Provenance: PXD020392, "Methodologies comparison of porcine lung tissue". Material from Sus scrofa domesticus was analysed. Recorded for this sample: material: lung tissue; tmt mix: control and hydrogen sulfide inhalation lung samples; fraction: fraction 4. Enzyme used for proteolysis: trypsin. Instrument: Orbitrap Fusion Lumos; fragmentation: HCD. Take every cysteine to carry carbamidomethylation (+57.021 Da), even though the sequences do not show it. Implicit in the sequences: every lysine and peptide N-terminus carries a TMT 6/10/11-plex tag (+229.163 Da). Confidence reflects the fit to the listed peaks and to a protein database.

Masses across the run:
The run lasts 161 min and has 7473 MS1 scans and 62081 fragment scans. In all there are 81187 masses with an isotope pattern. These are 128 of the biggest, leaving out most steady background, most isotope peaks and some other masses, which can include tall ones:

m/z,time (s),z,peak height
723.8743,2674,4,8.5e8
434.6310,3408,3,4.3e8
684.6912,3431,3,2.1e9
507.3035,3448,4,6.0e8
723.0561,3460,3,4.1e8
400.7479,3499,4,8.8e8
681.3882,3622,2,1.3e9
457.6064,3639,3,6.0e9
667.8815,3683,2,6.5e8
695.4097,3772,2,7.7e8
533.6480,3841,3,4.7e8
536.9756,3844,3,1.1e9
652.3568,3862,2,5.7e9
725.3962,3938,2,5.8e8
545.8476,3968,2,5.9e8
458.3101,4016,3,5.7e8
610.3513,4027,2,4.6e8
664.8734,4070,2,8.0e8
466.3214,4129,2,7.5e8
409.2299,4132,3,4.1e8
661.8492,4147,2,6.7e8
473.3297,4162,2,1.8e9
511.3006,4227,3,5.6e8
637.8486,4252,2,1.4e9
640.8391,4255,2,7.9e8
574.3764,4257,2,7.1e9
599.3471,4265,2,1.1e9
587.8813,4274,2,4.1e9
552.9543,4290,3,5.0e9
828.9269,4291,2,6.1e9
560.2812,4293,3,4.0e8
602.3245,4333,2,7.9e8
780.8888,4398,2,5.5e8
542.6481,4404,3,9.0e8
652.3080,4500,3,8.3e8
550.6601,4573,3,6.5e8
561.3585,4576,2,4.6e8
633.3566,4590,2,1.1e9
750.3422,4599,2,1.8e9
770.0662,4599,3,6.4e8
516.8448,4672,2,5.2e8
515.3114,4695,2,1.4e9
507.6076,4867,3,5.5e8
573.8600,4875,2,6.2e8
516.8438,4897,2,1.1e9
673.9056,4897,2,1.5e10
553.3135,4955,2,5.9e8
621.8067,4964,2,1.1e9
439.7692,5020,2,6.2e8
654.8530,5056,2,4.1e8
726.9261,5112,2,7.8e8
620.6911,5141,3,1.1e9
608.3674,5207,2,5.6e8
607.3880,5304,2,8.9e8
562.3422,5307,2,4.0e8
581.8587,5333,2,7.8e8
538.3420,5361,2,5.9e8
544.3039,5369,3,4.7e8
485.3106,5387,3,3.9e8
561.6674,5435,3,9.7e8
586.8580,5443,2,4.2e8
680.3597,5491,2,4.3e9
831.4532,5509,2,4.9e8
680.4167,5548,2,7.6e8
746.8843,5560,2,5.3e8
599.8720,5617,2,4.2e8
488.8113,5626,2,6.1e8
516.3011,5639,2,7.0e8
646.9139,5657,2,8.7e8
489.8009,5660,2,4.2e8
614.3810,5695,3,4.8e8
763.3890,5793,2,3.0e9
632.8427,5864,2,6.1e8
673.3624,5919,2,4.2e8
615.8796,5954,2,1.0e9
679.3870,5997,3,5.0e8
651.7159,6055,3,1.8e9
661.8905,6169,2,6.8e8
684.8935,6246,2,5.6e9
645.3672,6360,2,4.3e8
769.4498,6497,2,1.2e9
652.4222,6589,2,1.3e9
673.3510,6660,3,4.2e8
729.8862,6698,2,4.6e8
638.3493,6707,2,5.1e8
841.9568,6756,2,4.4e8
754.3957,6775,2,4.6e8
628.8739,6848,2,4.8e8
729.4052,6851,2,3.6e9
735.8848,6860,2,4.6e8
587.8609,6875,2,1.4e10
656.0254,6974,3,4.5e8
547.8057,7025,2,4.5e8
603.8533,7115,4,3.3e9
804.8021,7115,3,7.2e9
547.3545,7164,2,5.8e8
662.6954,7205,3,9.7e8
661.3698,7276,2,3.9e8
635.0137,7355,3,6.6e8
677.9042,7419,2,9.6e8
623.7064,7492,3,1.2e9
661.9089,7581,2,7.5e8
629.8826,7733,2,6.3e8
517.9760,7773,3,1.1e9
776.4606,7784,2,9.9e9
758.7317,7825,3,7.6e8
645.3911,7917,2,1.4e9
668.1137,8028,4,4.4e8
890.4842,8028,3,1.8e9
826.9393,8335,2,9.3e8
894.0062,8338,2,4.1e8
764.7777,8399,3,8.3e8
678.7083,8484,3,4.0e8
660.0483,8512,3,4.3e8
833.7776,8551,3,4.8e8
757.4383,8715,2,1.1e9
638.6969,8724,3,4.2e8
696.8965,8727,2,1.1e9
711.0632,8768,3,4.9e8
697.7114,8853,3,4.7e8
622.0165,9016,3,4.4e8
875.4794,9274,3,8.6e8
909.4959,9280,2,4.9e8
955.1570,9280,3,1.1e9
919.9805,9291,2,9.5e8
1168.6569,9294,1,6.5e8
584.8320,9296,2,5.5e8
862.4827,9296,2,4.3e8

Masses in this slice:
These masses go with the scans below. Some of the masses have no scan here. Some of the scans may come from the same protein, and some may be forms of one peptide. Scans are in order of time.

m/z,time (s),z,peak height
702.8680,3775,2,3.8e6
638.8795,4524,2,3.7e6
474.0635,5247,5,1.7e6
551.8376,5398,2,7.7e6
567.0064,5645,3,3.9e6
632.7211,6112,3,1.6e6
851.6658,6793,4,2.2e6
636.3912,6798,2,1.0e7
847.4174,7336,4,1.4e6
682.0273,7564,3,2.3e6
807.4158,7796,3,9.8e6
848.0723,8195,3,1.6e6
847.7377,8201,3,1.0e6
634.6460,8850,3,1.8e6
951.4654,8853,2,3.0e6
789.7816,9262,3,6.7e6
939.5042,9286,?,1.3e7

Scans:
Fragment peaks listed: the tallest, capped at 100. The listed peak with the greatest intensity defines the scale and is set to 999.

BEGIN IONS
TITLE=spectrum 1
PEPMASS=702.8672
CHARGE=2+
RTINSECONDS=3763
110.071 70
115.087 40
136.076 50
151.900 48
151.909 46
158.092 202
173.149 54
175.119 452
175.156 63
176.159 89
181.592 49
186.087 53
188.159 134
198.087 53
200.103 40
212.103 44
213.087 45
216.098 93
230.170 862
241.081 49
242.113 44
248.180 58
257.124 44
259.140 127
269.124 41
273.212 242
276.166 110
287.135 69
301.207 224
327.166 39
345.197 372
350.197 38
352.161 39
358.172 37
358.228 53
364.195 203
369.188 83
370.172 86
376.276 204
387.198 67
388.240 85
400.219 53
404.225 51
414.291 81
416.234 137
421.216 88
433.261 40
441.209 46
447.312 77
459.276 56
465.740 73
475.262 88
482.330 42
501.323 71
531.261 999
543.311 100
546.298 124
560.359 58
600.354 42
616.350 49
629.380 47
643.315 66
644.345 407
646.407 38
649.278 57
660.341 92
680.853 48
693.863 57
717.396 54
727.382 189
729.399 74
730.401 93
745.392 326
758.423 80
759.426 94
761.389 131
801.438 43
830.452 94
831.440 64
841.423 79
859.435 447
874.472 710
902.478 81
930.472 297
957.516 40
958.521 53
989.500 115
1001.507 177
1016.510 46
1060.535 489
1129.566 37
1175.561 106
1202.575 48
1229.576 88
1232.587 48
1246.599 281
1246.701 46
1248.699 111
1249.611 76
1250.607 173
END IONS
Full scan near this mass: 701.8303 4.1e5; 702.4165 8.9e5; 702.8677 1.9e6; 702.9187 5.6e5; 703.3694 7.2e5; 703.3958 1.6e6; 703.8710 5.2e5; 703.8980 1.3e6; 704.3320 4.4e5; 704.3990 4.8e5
Proposed sequence: DADLTNAAQTR
Match confidence: firm
From: GDP-L-fucose synthase (GFUS, A0A5G2R675)
Matched peaks: 531.261: b3; 230.170: intact tag; 874.472: y8; 1060.535: y10; 175.119: y1; 859.435: b6; 644.345: b4; 345.197: b1; 745.392: b5; 930.472: b7; 158.092: y1-NH3; 727.382: b5-H2O; 1001.507: b8; 416.234: b2; 761.389: y7; 259.140: y2-NH3; 546.298: y5; 989.500: y9; 276.166: y2; 216.098: int TN; 660.341: y6; 475.262: y4; 388.240: a2; 902.478: a7; 841.423: b6-H2O; 287.135: int TNA; 387.198: y3-NH3; 643.315: y6-NH3; 831.440: a6; 693.863: parent-H2O(2+); 717.396: a5; 186.087: int NA; 198.087: int TN-H2O; 400.219: int LTNA; 404.225: y3; 616.350: a4; 257.124: int NAA; 269.124: int TNA-H2O; 200.103: int AQ; 358.172: int TNAA; 1129.566: b9
Looks chimeric with: ALSQEAQAK, 2+, precursor 702.42. Ions: 376.276: y1; 414.291: b2; 447.312: y2; 501.323: b3; 629.380: b4; 646.407: y4; 758.423: b5; 957.516: b7

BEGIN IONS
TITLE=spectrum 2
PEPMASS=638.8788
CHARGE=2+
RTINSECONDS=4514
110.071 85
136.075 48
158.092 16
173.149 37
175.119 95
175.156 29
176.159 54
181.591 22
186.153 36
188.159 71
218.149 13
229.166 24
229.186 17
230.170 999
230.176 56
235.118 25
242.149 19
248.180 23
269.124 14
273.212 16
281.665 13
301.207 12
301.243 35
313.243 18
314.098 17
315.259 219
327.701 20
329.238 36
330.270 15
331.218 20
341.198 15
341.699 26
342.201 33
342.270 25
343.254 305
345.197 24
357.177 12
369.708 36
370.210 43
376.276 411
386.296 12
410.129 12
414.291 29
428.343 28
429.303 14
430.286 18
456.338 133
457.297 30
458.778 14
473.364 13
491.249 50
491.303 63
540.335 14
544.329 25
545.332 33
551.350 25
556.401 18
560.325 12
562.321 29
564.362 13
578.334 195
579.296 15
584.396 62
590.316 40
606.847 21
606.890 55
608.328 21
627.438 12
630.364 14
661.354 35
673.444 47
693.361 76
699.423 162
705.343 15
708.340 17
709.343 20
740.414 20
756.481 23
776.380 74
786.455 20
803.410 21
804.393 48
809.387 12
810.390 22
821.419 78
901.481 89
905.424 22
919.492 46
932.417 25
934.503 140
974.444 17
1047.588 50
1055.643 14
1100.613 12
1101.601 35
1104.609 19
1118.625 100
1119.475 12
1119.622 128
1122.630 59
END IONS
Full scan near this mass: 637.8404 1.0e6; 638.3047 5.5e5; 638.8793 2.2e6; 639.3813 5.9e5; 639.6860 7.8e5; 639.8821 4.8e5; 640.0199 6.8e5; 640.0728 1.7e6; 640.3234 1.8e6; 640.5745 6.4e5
Proposed sequence: IIQDSDK
Match confidence: firm
From: Dedicator of cytokinesis 11 (DOCK11, A0A8D0WLG5)
Matched peaks: 230.170: intact tag; 376.276: y1; 343.254: b1; 315.259: a1; 578.334: y3; 699.423: b4; 934.503: y6; 456.338: b2; 901.481: b6; 821.419: y5; 693.361: y4; 491.303: y2; 584.396: b3; 804.393: y5-NH3; 428.343: a2; 803.410: y5-H2O; 786.455: b5; 556.401: a3; 630.364: parent-NH3(2+); 560.325: y3-H2O; 357.177: int IQD

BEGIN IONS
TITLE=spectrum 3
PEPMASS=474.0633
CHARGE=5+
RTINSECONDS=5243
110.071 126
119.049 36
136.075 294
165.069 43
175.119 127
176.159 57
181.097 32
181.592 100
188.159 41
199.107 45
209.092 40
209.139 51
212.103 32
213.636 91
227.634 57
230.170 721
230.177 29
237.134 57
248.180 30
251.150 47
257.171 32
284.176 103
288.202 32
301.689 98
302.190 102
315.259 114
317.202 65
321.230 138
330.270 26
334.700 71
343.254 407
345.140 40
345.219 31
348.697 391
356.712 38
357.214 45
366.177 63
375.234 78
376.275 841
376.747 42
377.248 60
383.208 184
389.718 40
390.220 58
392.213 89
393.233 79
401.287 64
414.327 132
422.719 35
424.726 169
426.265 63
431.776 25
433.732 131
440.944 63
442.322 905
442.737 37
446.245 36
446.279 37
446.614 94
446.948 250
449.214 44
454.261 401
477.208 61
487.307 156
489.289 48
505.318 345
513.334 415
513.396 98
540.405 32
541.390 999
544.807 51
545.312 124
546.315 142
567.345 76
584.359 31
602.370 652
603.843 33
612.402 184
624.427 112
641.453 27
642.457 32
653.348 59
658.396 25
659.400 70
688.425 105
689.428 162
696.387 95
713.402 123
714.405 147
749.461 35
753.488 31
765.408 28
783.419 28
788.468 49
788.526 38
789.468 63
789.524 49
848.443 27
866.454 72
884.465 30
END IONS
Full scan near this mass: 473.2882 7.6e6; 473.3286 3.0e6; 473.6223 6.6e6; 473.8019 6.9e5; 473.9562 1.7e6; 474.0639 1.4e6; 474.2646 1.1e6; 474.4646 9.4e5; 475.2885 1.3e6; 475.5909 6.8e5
Proposed sequence: SHLESTIYTQDLHVHK
Match confidence: firm
From: Dedicator of cytokinesis 11 (DOCK11, A0A8D0WLG5)
Matched peaks: 376.275: y1; 230.170: intact tag; 513.334: y2; 454.261: b2; 348.697: b4(2+); 136.075: imm Y; 383.208: b5-H2O(2+); 612.402: y3; 433.732: b6-H2O(2+); 110.071: imm H; 284.176: b3(2+); 696.387: b4; 392.213: b5(2+); 375.234: y4(2+); 567.345: b3; 866.454: b6-H2O; 317.202: b1; 366.177: int DLH; 426.265: a2; 227.634: b2(2+); 544.807: y7-NH3(2+); 489.289: y6(2+); 345.140: int TQD; 442.737: b6(2+); 749.461: y4; 603.843: y8(2+); 257.171: y2(2+); 884.465: b6; 765.408: b5-H2O; 783.419: b5; 431.776: y5(2+)

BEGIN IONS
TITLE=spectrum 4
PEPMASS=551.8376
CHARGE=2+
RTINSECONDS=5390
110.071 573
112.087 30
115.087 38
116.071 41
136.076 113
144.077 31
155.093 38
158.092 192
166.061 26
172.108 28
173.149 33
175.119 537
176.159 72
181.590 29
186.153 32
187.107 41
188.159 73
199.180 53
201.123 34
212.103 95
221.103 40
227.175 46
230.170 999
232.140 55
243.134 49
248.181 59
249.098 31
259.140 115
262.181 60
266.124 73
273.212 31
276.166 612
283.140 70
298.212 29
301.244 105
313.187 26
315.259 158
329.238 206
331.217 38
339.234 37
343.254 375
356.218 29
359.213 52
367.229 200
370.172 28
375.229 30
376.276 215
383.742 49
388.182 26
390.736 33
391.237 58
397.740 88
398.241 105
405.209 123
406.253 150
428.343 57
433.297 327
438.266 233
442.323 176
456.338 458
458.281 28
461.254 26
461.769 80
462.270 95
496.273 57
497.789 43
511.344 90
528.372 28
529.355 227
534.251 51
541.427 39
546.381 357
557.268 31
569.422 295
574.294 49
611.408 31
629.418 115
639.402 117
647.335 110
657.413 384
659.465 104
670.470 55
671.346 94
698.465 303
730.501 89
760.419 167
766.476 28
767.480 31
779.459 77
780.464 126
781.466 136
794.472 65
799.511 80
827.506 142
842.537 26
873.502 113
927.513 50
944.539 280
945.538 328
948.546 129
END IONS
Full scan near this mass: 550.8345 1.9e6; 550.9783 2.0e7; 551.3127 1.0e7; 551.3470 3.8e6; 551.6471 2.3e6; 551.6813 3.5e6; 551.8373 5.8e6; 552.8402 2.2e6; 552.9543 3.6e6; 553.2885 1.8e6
Proposed sequence: LIIEETR
Match confidence: firm
From: Rac/Cdc42 guanine nucleotide exchange factor 6 (ARHGEF6, A0A287AH65)
Matched peaks: 230.170: intact tag; 276.166: y2; 175.119: y1; 456.338: b2; 343.254: b1; 698.465: b4; 569.422: b3; 158.092: y1-NH3; 760.419: y6; 315.259: a1; 827.506: b5; 405.209: y3; 259.140: y2-NH3; 647.335: y5; 799.511: a5; 428.343: a2; 670.470: a4; 534.251: y4; 541.427: a3; 112.087: imm R-NH3; 356.218: int IIE; 388.182: y3-NH3

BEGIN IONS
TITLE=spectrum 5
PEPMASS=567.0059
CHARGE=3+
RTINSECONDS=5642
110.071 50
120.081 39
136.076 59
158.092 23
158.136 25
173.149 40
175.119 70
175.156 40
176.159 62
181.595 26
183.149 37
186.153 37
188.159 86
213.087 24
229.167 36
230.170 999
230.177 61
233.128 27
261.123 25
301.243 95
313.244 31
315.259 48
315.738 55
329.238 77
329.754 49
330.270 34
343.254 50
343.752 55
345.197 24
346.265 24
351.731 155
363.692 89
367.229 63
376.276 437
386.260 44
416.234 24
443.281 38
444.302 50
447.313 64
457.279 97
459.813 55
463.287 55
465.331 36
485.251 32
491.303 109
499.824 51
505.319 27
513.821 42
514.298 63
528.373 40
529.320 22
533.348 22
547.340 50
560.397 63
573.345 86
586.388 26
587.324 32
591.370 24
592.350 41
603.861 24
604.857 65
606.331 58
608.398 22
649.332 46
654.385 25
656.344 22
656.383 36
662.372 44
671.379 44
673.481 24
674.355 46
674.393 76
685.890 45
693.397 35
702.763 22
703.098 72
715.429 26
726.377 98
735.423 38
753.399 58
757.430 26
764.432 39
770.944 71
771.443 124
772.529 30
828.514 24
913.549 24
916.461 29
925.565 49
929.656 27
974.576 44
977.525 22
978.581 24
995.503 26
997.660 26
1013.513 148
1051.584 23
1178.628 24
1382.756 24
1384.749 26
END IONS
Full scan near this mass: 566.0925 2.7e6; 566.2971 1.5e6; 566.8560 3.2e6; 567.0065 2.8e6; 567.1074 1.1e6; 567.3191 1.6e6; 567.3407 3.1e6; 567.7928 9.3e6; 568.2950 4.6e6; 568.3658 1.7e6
Proposed sequence: VKPYFDDK
Match confidence: firm
From: Dedicator of cytokinesis 11 (DOCK11, A0A8D0WLG5)
Matched peaks: 230.170: intact tag; 376.276: y1; 1013.513: y6; 491.303: y2; 301.243: a1; 329.238: b1; 604.857: b6(2+); 136.076: imm Y; 753.399: y4; 606.331: y3; 343.752: b2(2+); 547.340: b5(2+); 685.890: y7(2+); 662.372: b7(2+); 120.081: imm F; 916.461: y5; 995.503: y6-H2O

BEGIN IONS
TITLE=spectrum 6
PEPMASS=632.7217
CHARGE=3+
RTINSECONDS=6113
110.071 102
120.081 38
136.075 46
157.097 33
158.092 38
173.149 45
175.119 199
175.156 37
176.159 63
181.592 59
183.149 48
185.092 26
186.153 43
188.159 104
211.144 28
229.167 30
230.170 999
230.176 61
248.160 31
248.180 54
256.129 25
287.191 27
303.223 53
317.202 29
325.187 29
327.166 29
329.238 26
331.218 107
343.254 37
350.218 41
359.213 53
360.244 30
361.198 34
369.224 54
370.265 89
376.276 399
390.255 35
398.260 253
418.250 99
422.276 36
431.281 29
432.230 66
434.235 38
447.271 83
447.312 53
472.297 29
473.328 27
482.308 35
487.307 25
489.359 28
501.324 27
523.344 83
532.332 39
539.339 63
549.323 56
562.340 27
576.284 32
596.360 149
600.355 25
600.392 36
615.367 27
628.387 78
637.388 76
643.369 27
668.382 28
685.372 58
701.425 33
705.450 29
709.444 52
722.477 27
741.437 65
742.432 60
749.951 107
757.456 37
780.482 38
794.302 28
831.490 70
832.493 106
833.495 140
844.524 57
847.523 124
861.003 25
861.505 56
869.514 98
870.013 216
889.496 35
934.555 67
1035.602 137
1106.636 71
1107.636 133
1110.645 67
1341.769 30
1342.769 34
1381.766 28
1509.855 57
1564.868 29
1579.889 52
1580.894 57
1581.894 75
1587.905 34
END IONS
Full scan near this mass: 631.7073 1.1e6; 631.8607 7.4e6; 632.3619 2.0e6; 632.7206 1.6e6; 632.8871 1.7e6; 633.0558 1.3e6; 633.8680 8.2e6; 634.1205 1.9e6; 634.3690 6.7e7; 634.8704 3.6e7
Proposed sequence: PAPPLRPSAALGYK
Match confidence: firm
From: Rac/Cdc42 guanine nucleotide exchange factor 6 (ARHGEF6, A0A287AH65)
Matched peaks: 230.170: intact tag; 376.276: y1; 398.260: b2; 596.360: y3; 1035.602: y8; 749.951: y12(2+); 370.265: a2; 741.437: y12-NH3(2+); 539.339: y2; 844.524: b6-NH3; 709.444: y4; 136.075: imm Y; 780.482: y5; 422.276: b6-H2O(2+); 701.425: y11(2+); 431.281: b6(2+); 705.450: b5; 327.166: int PSAA; 256.129: int PSA

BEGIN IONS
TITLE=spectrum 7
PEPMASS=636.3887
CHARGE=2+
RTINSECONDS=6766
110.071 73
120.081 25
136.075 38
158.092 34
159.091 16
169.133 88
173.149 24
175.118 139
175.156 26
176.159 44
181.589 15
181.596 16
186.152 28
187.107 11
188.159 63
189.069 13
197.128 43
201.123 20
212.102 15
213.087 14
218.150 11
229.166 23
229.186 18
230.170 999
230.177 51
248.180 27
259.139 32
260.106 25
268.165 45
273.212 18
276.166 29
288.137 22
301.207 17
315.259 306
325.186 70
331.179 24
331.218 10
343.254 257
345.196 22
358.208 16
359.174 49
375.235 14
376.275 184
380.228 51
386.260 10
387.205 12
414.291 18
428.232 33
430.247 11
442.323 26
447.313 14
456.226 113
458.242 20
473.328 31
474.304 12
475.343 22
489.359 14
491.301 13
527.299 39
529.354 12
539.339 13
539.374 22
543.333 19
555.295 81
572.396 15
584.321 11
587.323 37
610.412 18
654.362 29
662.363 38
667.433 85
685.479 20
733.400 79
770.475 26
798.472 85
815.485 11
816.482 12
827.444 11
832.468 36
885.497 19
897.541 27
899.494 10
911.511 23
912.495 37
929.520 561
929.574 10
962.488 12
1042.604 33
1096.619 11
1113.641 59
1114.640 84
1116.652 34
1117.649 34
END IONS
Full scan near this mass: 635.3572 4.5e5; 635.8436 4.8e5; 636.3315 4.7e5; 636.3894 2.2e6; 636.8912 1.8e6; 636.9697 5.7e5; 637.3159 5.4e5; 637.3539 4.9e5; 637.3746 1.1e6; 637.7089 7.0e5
Proposed sequence: IPVAGMVVTR
Match confidence: firm
From: Rac/Cdc42 guanine nucleotide exchange factor 6 (ARHGEF6, A0A287AH65)
Matched peaks: 230.170: intact tag; 929.520: y9; 315.259: a1; 343.254: b1; 175.118: y1; 456.226: int PVAGM; 667.433: b5; 798.472: b6; 555.295: int PVAGMV; 733.400: y7; 325.186: int PVAG; 359.174: int VAGM; 268.165: int PVA; 662.363: y6; 912.495: y9-NH3; 832.468: y8; 158.092: y1-NH3; 259.139: y2-NH3; 276.166: y2; 897.541: b7; 770.475: a6; 260.106: int AGM; 911.511: y9-H2O; 539.374: b3; 288.137: int GMV; 610.412: b4; 358.208: y3-NH3; 375.235: y3; 387.205: int GMVV; 474.304: y4

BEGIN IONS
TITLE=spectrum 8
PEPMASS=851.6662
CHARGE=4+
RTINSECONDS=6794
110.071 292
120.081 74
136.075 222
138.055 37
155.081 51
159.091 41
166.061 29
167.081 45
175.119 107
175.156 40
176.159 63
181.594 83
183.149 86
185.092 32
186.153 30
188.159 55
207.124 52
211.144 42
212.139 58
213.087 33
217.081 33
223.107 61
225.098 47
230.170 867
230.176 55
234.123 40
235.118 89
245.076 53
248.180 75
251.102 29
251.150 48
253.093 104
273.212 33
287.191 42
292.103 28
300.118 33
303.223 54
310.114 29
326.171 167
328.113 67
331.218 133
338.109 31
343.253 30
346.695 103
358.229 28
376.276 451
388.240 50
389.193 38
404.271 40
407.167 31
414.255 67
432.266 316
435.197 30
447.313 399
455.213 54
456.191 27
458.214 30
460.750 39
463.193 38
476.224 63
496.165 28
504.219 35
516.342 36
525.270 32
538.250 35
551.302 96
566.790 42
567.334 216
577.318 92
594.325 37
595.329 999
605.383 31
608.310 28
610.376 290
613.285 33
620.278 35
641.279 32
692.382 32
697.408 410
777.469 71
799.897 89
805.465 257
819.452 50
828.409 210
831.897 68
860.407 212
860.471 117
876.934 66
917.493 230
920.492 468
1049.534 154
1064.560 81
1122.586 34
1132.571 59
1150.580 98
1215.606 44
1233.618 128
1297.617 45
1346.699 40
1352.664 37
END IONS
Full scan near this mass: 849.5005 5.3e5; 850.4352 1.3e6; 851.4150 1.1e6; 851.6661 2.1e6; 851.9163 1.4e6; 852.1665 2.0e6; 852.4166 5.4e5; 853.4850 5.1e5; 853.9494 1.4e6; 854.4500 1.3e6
Proposed sequence: TTYPIDETM[+15.9949]IHDGPPHSSNFGYSYAK isolated at M+1
Match confidence: firm
From: GDP-L-fucose synthase (GFUS, A0A5G2R675)
Matched peaks: 595.329: b3; 230.170: intact tag; 920.492: b6; 376.276: y1; 697.408: y4; 447.313: y2; 432.266: b2; 110.071: imm H; 610.376: y3; 805.465: b5; 917.493: y6; 136.075: imm Y; 567.334: a3; 860.407: b13(2+); 326.171: int PID; 1049.534: b7; 331.218: b1; 1233.618: b9-CH4SO; 860.471: y5; 253.093: int HD; 1150.580: b8; 577.318: b3-H2O; 235.118: int PH; 183.149: int PI-CO; 1064.560: y7; 120.081: imm F; 777.469: a5; 831.897: b12(2+); 414.255: b2-H2O; 223.107: int YS-CO; 1132.571: b8-H2O; 303.223: a1; 455.213: int PIDE; 245.076: int DE; 207.124: int PH-CO; 155.081: int GP; 251.150: int IH; 225.098: int HS; 1297.617: b9; 211.144: int PI; 1346.699: b10-CH4SO; 404.271: a2; 389.193: int GPPH; 1352.664: y10; 620.278: int PPHSSN; 1122.586: a8; 217.081: int DE-CO; 692.382: b4; 407.167: int HDGP; 310.114: int HDG; 251.102: int YS

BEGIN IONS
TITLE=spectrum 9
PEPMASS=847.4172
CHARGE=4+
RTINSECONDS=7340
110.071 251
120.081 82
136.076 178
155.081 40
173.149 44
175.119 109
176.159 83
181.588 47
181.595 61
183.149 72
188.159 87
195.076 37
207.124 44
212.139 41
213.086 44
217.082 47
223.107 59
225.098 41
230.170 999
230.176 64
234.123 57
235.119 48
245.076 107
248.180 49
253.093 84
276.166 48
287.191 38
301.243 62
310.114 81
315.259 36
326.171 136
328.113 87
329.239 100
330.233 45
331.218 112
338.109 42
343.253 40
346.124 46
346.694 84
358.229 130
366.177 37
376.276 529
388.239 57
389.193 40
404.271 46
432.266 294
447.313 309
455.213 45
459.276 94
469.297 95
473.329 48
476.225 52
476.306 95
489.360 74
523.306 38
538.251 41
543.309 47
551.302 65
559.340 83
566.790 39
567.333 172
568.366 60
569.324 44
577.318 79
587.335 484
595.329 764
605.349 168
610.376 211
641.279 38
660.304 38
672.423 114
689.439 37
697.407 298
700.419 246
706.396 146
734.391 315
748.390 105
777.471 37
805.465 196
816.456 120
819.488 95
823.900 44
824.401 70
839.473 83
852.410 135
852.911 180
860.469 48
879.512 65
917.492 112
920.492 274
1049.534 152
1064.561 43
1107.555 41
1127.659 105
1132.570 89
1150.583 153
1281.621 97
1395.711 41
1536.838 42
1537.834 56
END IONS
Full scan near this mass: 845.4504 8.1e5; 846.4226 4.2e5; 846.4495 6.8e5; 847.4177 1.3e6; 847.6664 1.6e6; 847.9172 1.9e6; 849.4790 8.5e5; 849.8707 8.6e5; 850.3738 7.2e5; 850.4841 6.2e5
Proposed sequence: TTYPIDETMIHDGPPHSSNFGYSYAK
Match confidence: firm
From: GDP-L-fucose synthase (GFUS, A0A5G2R675)
Matched peaks: 230.170: intact tag; 595.329: b3; 376.276: y1; 447.313: y2; 697.407: y4; 432.266: b2; 920.492: b6; 110.071: imm H; 610.376: y3; 805.465: b5; 852.911: b13(2+) isotope; 136.076: imm Y; 567.333: a3; 1150.583: b8; 1049.534: b7; 326.171: int PID; 852.410: b13(2+); 331.218: b1; 917.492: y6; 245.076: int DE; 1281.621: b9; 1132.570: b8-H2O; 328.113: int DET-H2O; 253.093: int HD; 120.081: imm F; 310.114: int HDG; 577.318: b3-H2O; 824.401: b12(2+) isotope; 860.469: y5; 235.119: int PH; 217.082: int DE-CO; 404.271: a2; 346.124: int DET; 455.213: int PIDE; 207.124: int PH-CO; 823.900: b12(2+); 1064.561: y7; 225.098: int HS; 155.081: int GP; 389.193: int GPPH; 366.177: int IHD; 777.471: a5

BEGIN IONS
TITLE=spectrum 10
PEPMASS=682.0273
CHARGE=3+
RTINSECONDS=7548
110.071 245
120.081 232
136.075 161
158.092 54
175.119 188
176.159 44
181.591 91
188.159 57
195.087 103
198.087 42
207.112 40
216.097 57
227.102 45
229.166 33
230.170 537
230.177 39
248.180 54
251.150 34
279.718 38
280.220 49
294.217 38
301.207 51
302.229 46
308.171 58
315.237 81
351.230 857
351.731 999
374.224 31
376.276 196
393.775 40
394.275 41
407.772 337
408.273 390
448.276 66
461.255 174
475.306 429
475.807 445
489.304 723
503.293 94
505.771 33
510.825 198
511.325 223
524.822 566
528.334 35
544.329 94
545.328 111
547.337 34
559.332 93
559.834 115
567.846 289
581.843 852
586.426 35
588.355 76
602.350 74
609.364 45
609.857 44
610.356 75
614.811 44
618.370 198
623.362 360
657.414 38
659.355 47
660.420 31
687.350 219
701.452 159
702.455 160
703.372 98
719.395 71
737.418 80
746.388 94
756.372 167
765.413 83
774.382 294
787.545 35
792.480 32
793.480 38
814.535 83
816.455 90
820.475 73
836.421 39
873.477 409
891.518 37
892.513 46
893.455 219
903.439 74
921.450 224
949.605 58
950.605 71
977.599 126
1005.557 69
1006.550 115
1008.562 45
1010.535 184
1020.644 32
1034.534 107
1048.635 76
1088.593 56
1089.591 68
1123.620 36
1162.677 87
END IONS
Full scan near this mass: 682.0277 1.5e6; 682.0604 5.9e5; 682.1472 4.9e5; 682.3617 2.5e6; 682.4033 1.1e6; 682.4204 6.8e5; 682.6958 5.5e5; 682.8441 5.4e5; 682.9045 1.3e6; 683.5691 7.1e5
Proposed sequence: GSSPESFIHGIAESQLR
Match confidence: firm
From: Dedicator of cytokinesis 11 (DOCK11, A0A8D0WLG5)
Matched peaks: 230.170: intact tag; 873.477: y8; 774.382: b6; 110.071: imm H; 120.081: imm F; 921.450: b7; 687.350: b5; 893.455: a7; 175.119: y1; 1010.535: y9; 461.255: b3; 756.372: b6-H2O; 1034.534: b8; 703.372: y6; 746.388: a6; 503.293: y4; 816.455: y7; 903.439: b7-H2O; 308.171: int IHG; 158.092: y1-NH3; 659.355: a5; 614.811: b10(2+); 1123.620: y10; 505.771: y9(2+); 374.224: b2

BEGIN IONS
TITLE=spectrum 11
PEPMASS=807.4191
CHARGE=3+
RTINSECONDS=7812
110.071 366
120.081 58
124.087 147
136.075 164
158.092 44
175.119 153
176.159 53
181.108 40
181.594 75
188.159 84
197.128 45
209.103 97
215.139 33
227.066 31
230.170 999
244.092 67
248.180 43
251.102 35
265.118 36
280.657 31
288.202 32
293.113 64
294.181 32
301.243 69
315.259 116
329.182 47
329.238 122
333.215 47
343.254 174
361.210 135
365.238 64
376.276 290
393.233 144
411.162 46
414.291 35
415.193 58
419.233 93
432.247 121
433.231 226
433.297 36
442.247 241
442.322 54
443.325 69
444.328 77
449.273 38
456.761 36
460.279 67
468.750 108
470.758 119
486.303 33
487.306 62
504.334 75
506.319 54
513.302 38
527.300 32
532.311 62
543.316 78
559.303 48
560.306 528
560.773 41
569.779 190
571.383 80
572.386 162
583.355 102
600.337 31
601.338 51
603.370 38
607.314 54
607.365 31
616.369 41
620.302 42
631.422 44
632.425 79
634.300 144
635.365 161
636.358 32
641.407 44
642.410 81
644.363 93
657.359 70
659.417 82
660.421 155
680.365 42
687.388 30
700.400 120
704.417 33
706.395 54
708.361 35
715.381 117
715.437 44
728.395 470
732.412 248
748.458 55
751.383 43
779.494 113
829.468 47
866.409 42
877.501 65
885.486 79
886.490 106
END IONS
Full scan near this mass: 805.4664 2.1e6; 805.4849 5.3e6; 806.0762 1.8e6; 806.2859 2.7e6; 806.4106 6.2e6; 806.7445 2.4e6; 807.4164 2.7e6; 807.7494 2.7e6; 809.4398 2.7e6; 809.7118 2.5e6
Proposed sequence: MAQPAHASDEIYEIMQK
Match confidence: firm
From: Platelet-derived growth factor receptor beta (PDGFRB, F1RL75)
Matched peaks: 230.170: intact tag; 560.306: b3; 728.395: b5; 110.071: imm H; 376.276: y1; 433.231: b6(2+); 569.779: b9(2+); 136.075: imm Y; 634.300: b10(2+); 361.210: b1; 432.247: b2; 700.400: a5; 468.750: b7(2+); 504.334: y2; 657.359: b4; 877.501: y5; 487.306: y2-NH3; 532.311: a3; 748.458: y4; 333.215: a1; 411.162: int HASD; 560.773: b9-H2O(2+)
Looks chimeric with: LEENLGVQDYEDQAPPTIR, 3+, precursor 806.08. Ions: 175.119: y1; 288.202: y2; 486.303: y4; 583.355: y5; 601.338: b3; 715.381: b4; 885.486: b6

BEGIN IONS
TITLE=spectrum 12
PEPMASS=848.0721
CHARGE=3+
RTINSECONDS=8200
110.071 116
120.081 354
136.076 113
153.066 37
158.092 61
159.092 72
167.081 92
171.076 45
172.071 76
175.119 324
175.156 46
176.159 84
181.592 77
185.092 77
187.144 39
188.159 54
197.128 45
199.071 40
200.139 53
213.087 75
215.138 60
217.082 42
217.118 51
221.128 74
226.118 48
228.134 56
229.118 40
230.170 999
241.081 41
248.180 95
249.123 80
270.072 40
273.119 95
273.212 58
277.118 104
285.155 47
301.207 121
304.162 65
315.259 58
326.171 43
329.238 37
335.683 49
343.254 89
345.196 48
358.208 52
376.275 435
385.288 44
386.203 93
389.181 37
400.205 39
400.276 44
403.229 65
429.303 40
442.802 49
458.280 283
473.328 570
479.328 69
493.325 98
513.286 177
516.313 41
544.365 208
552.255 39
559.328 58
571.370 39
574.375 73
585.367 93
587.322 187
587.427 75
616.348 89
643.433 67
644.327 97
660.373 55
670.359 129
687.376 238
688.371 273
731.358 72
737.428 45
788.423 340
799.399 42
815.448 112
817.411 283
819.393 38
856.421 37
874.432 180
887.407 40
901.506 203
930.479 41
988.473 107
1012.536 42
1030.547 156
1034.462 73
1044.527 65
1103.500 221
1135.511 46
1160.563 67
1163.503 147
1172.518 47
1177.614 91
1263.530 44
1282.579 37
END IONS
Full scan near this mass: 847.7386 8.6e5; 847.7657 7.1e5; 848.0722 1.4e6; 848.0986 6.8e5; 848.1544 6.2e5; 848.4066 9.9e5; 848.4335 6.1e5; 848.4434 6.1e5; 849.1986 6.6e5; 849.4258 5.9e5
Proposed sequence: LDETEGNDCTFEITGNIVER isolated at M+1
Match confidence: firm
From: Rac/Cdc42 guanine nucleotide exchange factor 6 (ARHGEF6, A0A287AH65)
Matched peaks: 230.170: intact tag; 120.081: imm F; 788.423: y7; 175.119: y1; 458.280: b2; 817.411: b5; 688.371: b4; 687.376: y6; 1103.500: b8; 901.506: y8; 587.322: b3; 874.432: b6; 1030.547: y9; 670.359: b4-H2O; 988.473: b7; 273.119: int TGN; 386.203: y3-NH3; 1177.614: y10; 343.254: b1; 304.162: y2; 403.229: y3; 158.092: y1-NH3; 315.259: a1; 559.328: a3; 660.373: a4; 285.155: int GNI; 1263.530: b9; 799.399: b5-H2O; 1012.536: y9-H2O; 516.313: y4; 856.421: b6-H2O

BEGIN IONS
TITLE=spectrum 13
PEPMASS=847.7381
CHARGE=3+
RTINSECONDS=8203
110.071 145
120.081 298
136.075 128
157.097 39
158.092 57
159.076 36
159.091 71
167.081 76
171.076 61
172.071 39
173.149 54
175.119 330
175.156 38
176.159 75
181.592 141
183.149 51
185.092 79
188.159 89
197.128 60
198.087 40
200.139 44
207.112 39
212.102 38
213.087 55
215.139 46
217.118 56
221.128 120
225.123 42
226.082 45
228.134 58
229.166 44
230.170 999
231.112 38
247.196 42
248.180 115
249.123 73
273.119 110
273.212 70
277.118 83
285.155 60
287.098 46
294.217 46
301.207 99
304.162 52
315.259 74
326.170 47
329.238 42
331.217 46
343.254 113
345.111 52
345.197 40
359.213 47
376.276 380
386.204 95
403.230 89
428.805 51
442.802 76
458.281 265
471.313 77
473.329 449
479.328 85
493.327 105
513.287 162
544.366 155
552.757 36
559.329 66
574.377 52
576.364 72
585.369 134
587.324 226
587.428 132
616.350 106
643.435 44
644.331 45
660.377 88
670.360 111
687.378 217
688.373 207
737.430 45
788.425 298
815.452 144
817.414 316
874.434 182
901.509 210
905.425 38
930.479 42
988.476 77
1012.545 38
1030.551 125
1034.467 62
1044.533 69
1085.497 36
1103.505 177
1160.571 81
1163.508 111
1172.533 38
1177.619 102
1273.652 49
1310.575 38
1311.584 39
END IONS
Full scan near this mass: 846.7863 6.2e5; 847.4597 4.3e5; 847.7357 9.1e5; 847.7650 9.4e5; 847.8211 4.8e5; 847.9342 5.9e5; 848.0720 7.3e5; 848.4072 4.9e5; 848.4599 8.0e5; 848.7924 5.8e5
Proposed sequence: LDETEGNDCTFEITGNIVER
Match confidence: firm
From: Rac/Cdc42 guanine nucleotide exchange factor 6 (ARHGEF6, A0A287AH65)
Matched peaks: 230.170: intact tag; 175.119: y1; 817.414: b5; 120.081: imm F; 788.425: y7; 458.281: b2; 587.324: b3; 687.378: y6; 901.509: y8; 688.373: b4; 874.434: b6; 1103.505: b8; 1030.551: y9; 343.254: b1; 670.360: b4-H2O; 273.119: int TGN; 1177.619: y10; 386.204: y3-NH3; 403.230: y3; 660.377: a4; 988.476: b7; 315.259: a1; 559.329: a3; 285.155: int GNI; 158.092: y1-NH3; 304.162: y2; 287.098: int GND; 1012.545: y9-H2O; 1085.497: b8-H2O

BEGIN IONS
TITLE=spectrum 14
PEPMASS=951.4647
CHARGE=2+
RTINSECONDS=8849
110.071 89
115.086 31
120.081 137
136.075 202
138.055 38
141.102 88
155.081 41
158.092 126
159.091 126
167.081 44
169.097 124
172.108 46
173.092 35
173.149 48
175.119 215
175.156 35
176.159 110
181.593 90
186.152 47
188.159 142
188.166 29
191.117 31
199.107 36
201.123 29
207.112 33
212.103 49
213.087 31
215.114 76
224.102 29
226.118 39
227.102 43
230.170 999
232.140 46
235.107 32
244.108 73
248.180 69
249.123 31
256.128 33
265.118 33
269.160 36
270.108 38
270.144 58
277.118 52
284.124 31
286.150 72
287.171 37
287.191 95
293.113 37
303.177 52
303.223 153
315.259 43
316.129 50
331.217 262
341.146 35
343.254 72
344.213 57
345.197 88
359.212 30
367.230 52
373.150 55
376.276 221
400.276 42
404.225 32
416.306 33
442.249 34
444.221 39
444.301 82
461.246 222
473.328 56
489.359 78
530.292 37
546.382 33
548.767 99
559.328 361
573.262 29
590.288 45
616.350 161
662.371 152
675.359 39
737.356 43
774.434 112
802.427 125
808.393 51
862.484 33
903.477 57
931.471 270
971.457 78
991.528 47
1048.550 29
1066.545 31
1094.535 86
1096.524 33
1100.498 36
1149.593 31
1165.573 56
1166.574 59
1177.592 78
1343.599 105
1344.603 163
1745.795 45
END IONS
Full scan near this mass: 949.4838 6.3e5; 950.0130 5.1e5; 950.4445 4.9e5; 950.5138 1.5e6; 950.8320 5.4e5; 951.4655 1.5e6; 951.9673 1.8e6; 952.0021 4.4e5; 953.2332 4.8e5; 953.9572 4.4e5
Proposed sequence: TLDGWEYAFEGTAGR
Match confidence: firm
From: Transmembrane 4 L six family member 18 (TM4SF18, A0A8D0RCV2)
Matched peaks: 230.170: intact tag; 559.328: b3; 931.471: b6; 331.217: b1; 461.246: y5; 175.119: y1; 136.075: imm Y; 1344.603: y12 isotope; 616.350: b4; 303.223: a1; 120.081: imm F; 158.092: y1-NH3; 159.091: imm W; 802.427: b5; 774.434: a5; 1343.599: y12; 1094.535: b7; 444.301: b2; 971.457: y9; 215.114: y2-NH3; 286.150: y3-NH3; 1166.574: b8 isotope; 903.477: a6; 1165.573: b8; 373.150: int GWE; 303.177: y3; 808.393: y8; 232.140: y2; 590.288: y6; 737.356: y7; 444.221: y5-NH3; 1100.498: y10; 416.306: a2; 404.225: y4; 1066.545: a7; 573.262: y6-NH3

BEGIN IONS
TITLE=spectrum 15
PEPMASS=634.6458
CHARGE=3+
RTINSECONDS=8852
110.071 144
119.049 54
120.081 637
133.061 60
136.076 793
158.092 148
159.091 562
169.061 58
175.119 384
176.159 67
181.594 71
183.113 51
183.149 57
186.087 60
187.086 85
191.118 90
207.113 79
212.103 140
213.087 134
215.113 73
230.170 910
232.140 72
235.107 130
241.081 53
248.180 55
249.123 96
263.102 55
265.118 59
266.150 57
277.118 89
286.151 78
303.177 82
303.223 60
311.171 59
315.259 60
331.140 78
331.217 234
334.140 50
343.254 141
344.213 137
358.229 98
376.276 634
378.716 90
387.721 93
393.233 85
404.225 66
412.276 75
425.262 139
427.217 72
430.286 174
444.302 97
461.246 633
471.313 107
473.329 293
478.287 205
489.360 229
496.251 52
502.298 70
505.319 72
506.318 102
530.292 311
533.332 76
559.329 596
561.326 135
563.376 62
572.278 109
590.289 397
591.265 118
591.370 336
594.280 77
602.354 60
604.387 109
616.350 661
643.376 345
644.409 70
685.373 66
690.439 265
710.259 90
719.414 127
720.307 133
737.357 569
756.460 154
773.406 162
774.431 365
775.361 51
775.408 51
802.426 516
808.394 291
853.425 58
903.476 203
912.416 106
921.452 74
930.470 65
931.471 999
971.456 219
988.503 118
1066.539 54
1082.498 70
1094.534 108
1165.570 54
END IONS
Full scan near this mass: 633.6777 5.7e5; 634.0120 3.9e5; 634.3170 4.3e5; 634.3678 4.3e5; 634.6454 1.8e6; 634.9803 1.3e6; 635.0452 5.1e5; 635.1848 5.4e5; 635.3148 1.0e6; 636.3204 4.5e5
Same neutral mass as scan 14, at another charge and at about the same time. The peaks in common include that scan's y2, y3, y4, y5, y6, y7, y8 and y9.
Proposed sequence: TLDGWEYAFEGTAGR
Match confidence: firm
From: Transmembrane 4 L six family member 18 (TM4SF18, A0A8D0RCV2)
Matched peaks: 931.471: b6; 230.170: intact tag; 136.076: imm Y; 616.350: b4; 120.081: imm F; 461.246: y5; 559.329: b3; 737.357: y7; 159.091: imm W; 802.426: b5; 590.289: y6; 175.119: y1; 774.431: a5; 808.394: y8; 331.217: b1; 971.456: y9; 903.476: a6; 158.092: y1-NH3; 235.107: int YA; 572.278: y6-H2O; 1094.534: b7; 444.302: b2; 249.123: int FE-CO; 277.118: int FE; 303.177: y3; 207.113: int YA-CO; 286.151: y3-NH3; 215.113: y2-NH3; 232.140: y2; 1082.498: y10-H2O; 404.225: y4; 303.223: a1; 1066.539: a7; 1165.570: b8; 334.140: int FEG

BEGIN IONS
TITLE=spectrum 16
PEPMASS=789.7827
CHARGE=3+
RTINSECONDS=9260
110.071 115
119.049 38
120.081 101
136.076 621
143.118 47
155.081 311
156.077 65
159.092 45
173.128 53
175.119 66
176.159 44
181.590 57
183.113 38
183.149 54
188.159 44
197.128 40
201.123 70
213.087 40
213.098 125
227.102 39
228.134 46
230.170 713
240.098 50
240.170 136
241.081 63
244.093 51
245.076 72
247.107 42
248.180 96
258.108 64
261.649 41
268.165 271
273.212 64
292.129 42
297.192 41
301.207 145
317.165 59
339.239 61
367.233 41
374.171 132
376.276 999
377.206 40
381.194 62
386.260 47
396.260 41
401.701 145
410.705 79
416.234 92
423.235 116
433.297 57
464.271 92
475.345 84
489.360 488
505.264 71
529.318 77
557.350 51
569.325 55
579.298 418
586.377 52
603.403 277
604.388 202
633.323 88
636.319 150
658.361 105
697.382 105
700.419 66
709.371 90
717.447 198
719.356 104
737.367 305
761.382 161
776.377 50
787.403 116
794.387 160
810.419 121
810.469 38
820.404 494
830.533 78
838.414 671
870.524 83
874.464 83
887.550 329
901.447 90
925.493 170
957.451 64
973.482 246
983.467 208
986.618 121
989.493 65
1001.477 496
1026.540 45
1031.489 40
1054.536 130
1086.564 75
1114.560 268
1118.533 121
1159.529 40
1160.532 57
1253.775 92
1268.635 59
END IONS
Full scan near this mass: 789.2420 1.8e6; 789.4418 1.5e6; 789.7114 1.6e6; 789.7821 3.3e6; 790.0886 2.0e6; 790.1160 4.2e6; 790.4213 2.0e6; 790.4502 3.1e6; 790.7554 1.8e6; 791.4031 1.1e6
Proposed sequence: AYDGTTYLPGIVGLNNIK
Match confidence: firm
From: Ubiquitin carboxyl-terminal hydrolase 39 (USP39, A0A4X1W038)
Matched peaks: 376.276: y1; 230.170: intact tag; 838.414: b6; 136.076: imm Y; 1001.477: b7; 820.404: b6-H2O; 489.360: y2; 579.298: b3; 887.550: y6; 155.081: int PG; 737.367: b5; 603.403: y3; 268.165: int LPG; 1114.560: b8; 973.482: a7; 983.467: b7-H2O; 717.447: y4; 636.319: b4; 301.207: b1; 986.618: y7; 810.419: a6; 719.356: b5-H2O; 464.271: b2; 1253.775: y10; 709.371: a5; 870.524: y6-NH3; 830.533: y5; 1086.564: a8; 700.419: y4-NH3; 273.212: a1; 1268.635: b10; 586.377: y3-NH3; 228.134: int LN; 367.233: int PGIV
Looks chimeric with: ADLEENEEVAAEAEVDPLGH, 3+, precursor 789.38. Ions: 156.077: y1; 213.098: y2; 416.234: b2; 423.235: y4; 529.318: b3; 658.361: b4; 787.403: b5; 901.447: b6; 1159.529: b8

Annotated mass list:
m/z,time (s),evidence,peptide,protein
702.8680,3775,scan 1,DADLTNAAQTR,GFUS
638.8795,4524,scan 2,IIQDSDK,DOCK11
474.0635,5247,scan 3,SHLESTIYTQDLHVHK,DOCK11
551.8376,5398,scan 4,LIIEETR,ARHGEF6
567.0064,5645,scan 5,VKPYFDDK,DOCK11
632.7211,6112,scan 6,PAPPLRPSAALGYK,ARHGEF6
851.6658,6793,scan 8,TTYPIDETM[+15.9949]IHDGPPHSSNFGYSYAK isolated at M+1,GFUS
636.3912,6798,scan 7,IPVAGMVVTR,ARHGEF6
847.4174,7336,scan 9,TTYPIDETMIHDGPPHSSNFGYSYAK,GFUS
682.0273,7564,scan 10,GSSPESFIHGIAESQLR,DOCK11
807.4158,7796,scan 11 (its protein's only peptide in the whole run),MAQPAHASDEIYEIMQK,PDGFRB (rests on one peptide)
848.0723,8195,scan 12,LDETEGNDCTFEITGNIVER isolated at M+1,ARHGEF6
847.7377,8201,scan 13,LDETEGNDCTFEITGNIVER,ARHGEF6
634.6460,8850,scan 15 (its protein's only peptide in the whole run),TLDGWEYAFEGTAGR,TM4SF18 (rests on one peptide)
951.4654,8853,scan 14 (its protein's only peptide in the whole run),TLDGWEYAFEGTAGR,TM4SF18 (rests on one peptide)
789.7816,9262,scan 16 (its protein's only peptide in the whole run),AYDGTTYLPGIVGLNNIK,USP39 (rests on one peptide)
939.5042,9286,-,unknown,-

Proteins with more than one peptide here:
- Scans 1, 8 and 9: 2 peptides of GDP-L-fucose synthase (GFUS, A0A5G2R675). These scans cover residues 195-205 and 272-297 of its 532 residues.
- Scans 2, 3, 5 and 10: 4 peptides of Dedicator of cytokinesis 11 (DOCK11, A0A8D0WLG5). These scans cover residues 443-459, 815-830, 1843-1849 and 1867-1874 of its 2103 residues.
- Scans 4, 6, 7, 12 and 13: 4 peptides of Rac/Cdc42 guanine nucleotide exchange factor 6 (ARHGEF6, A0A287AH65). These scans cover residues 496-525, 596-609 and 700-706 of its 780 residues.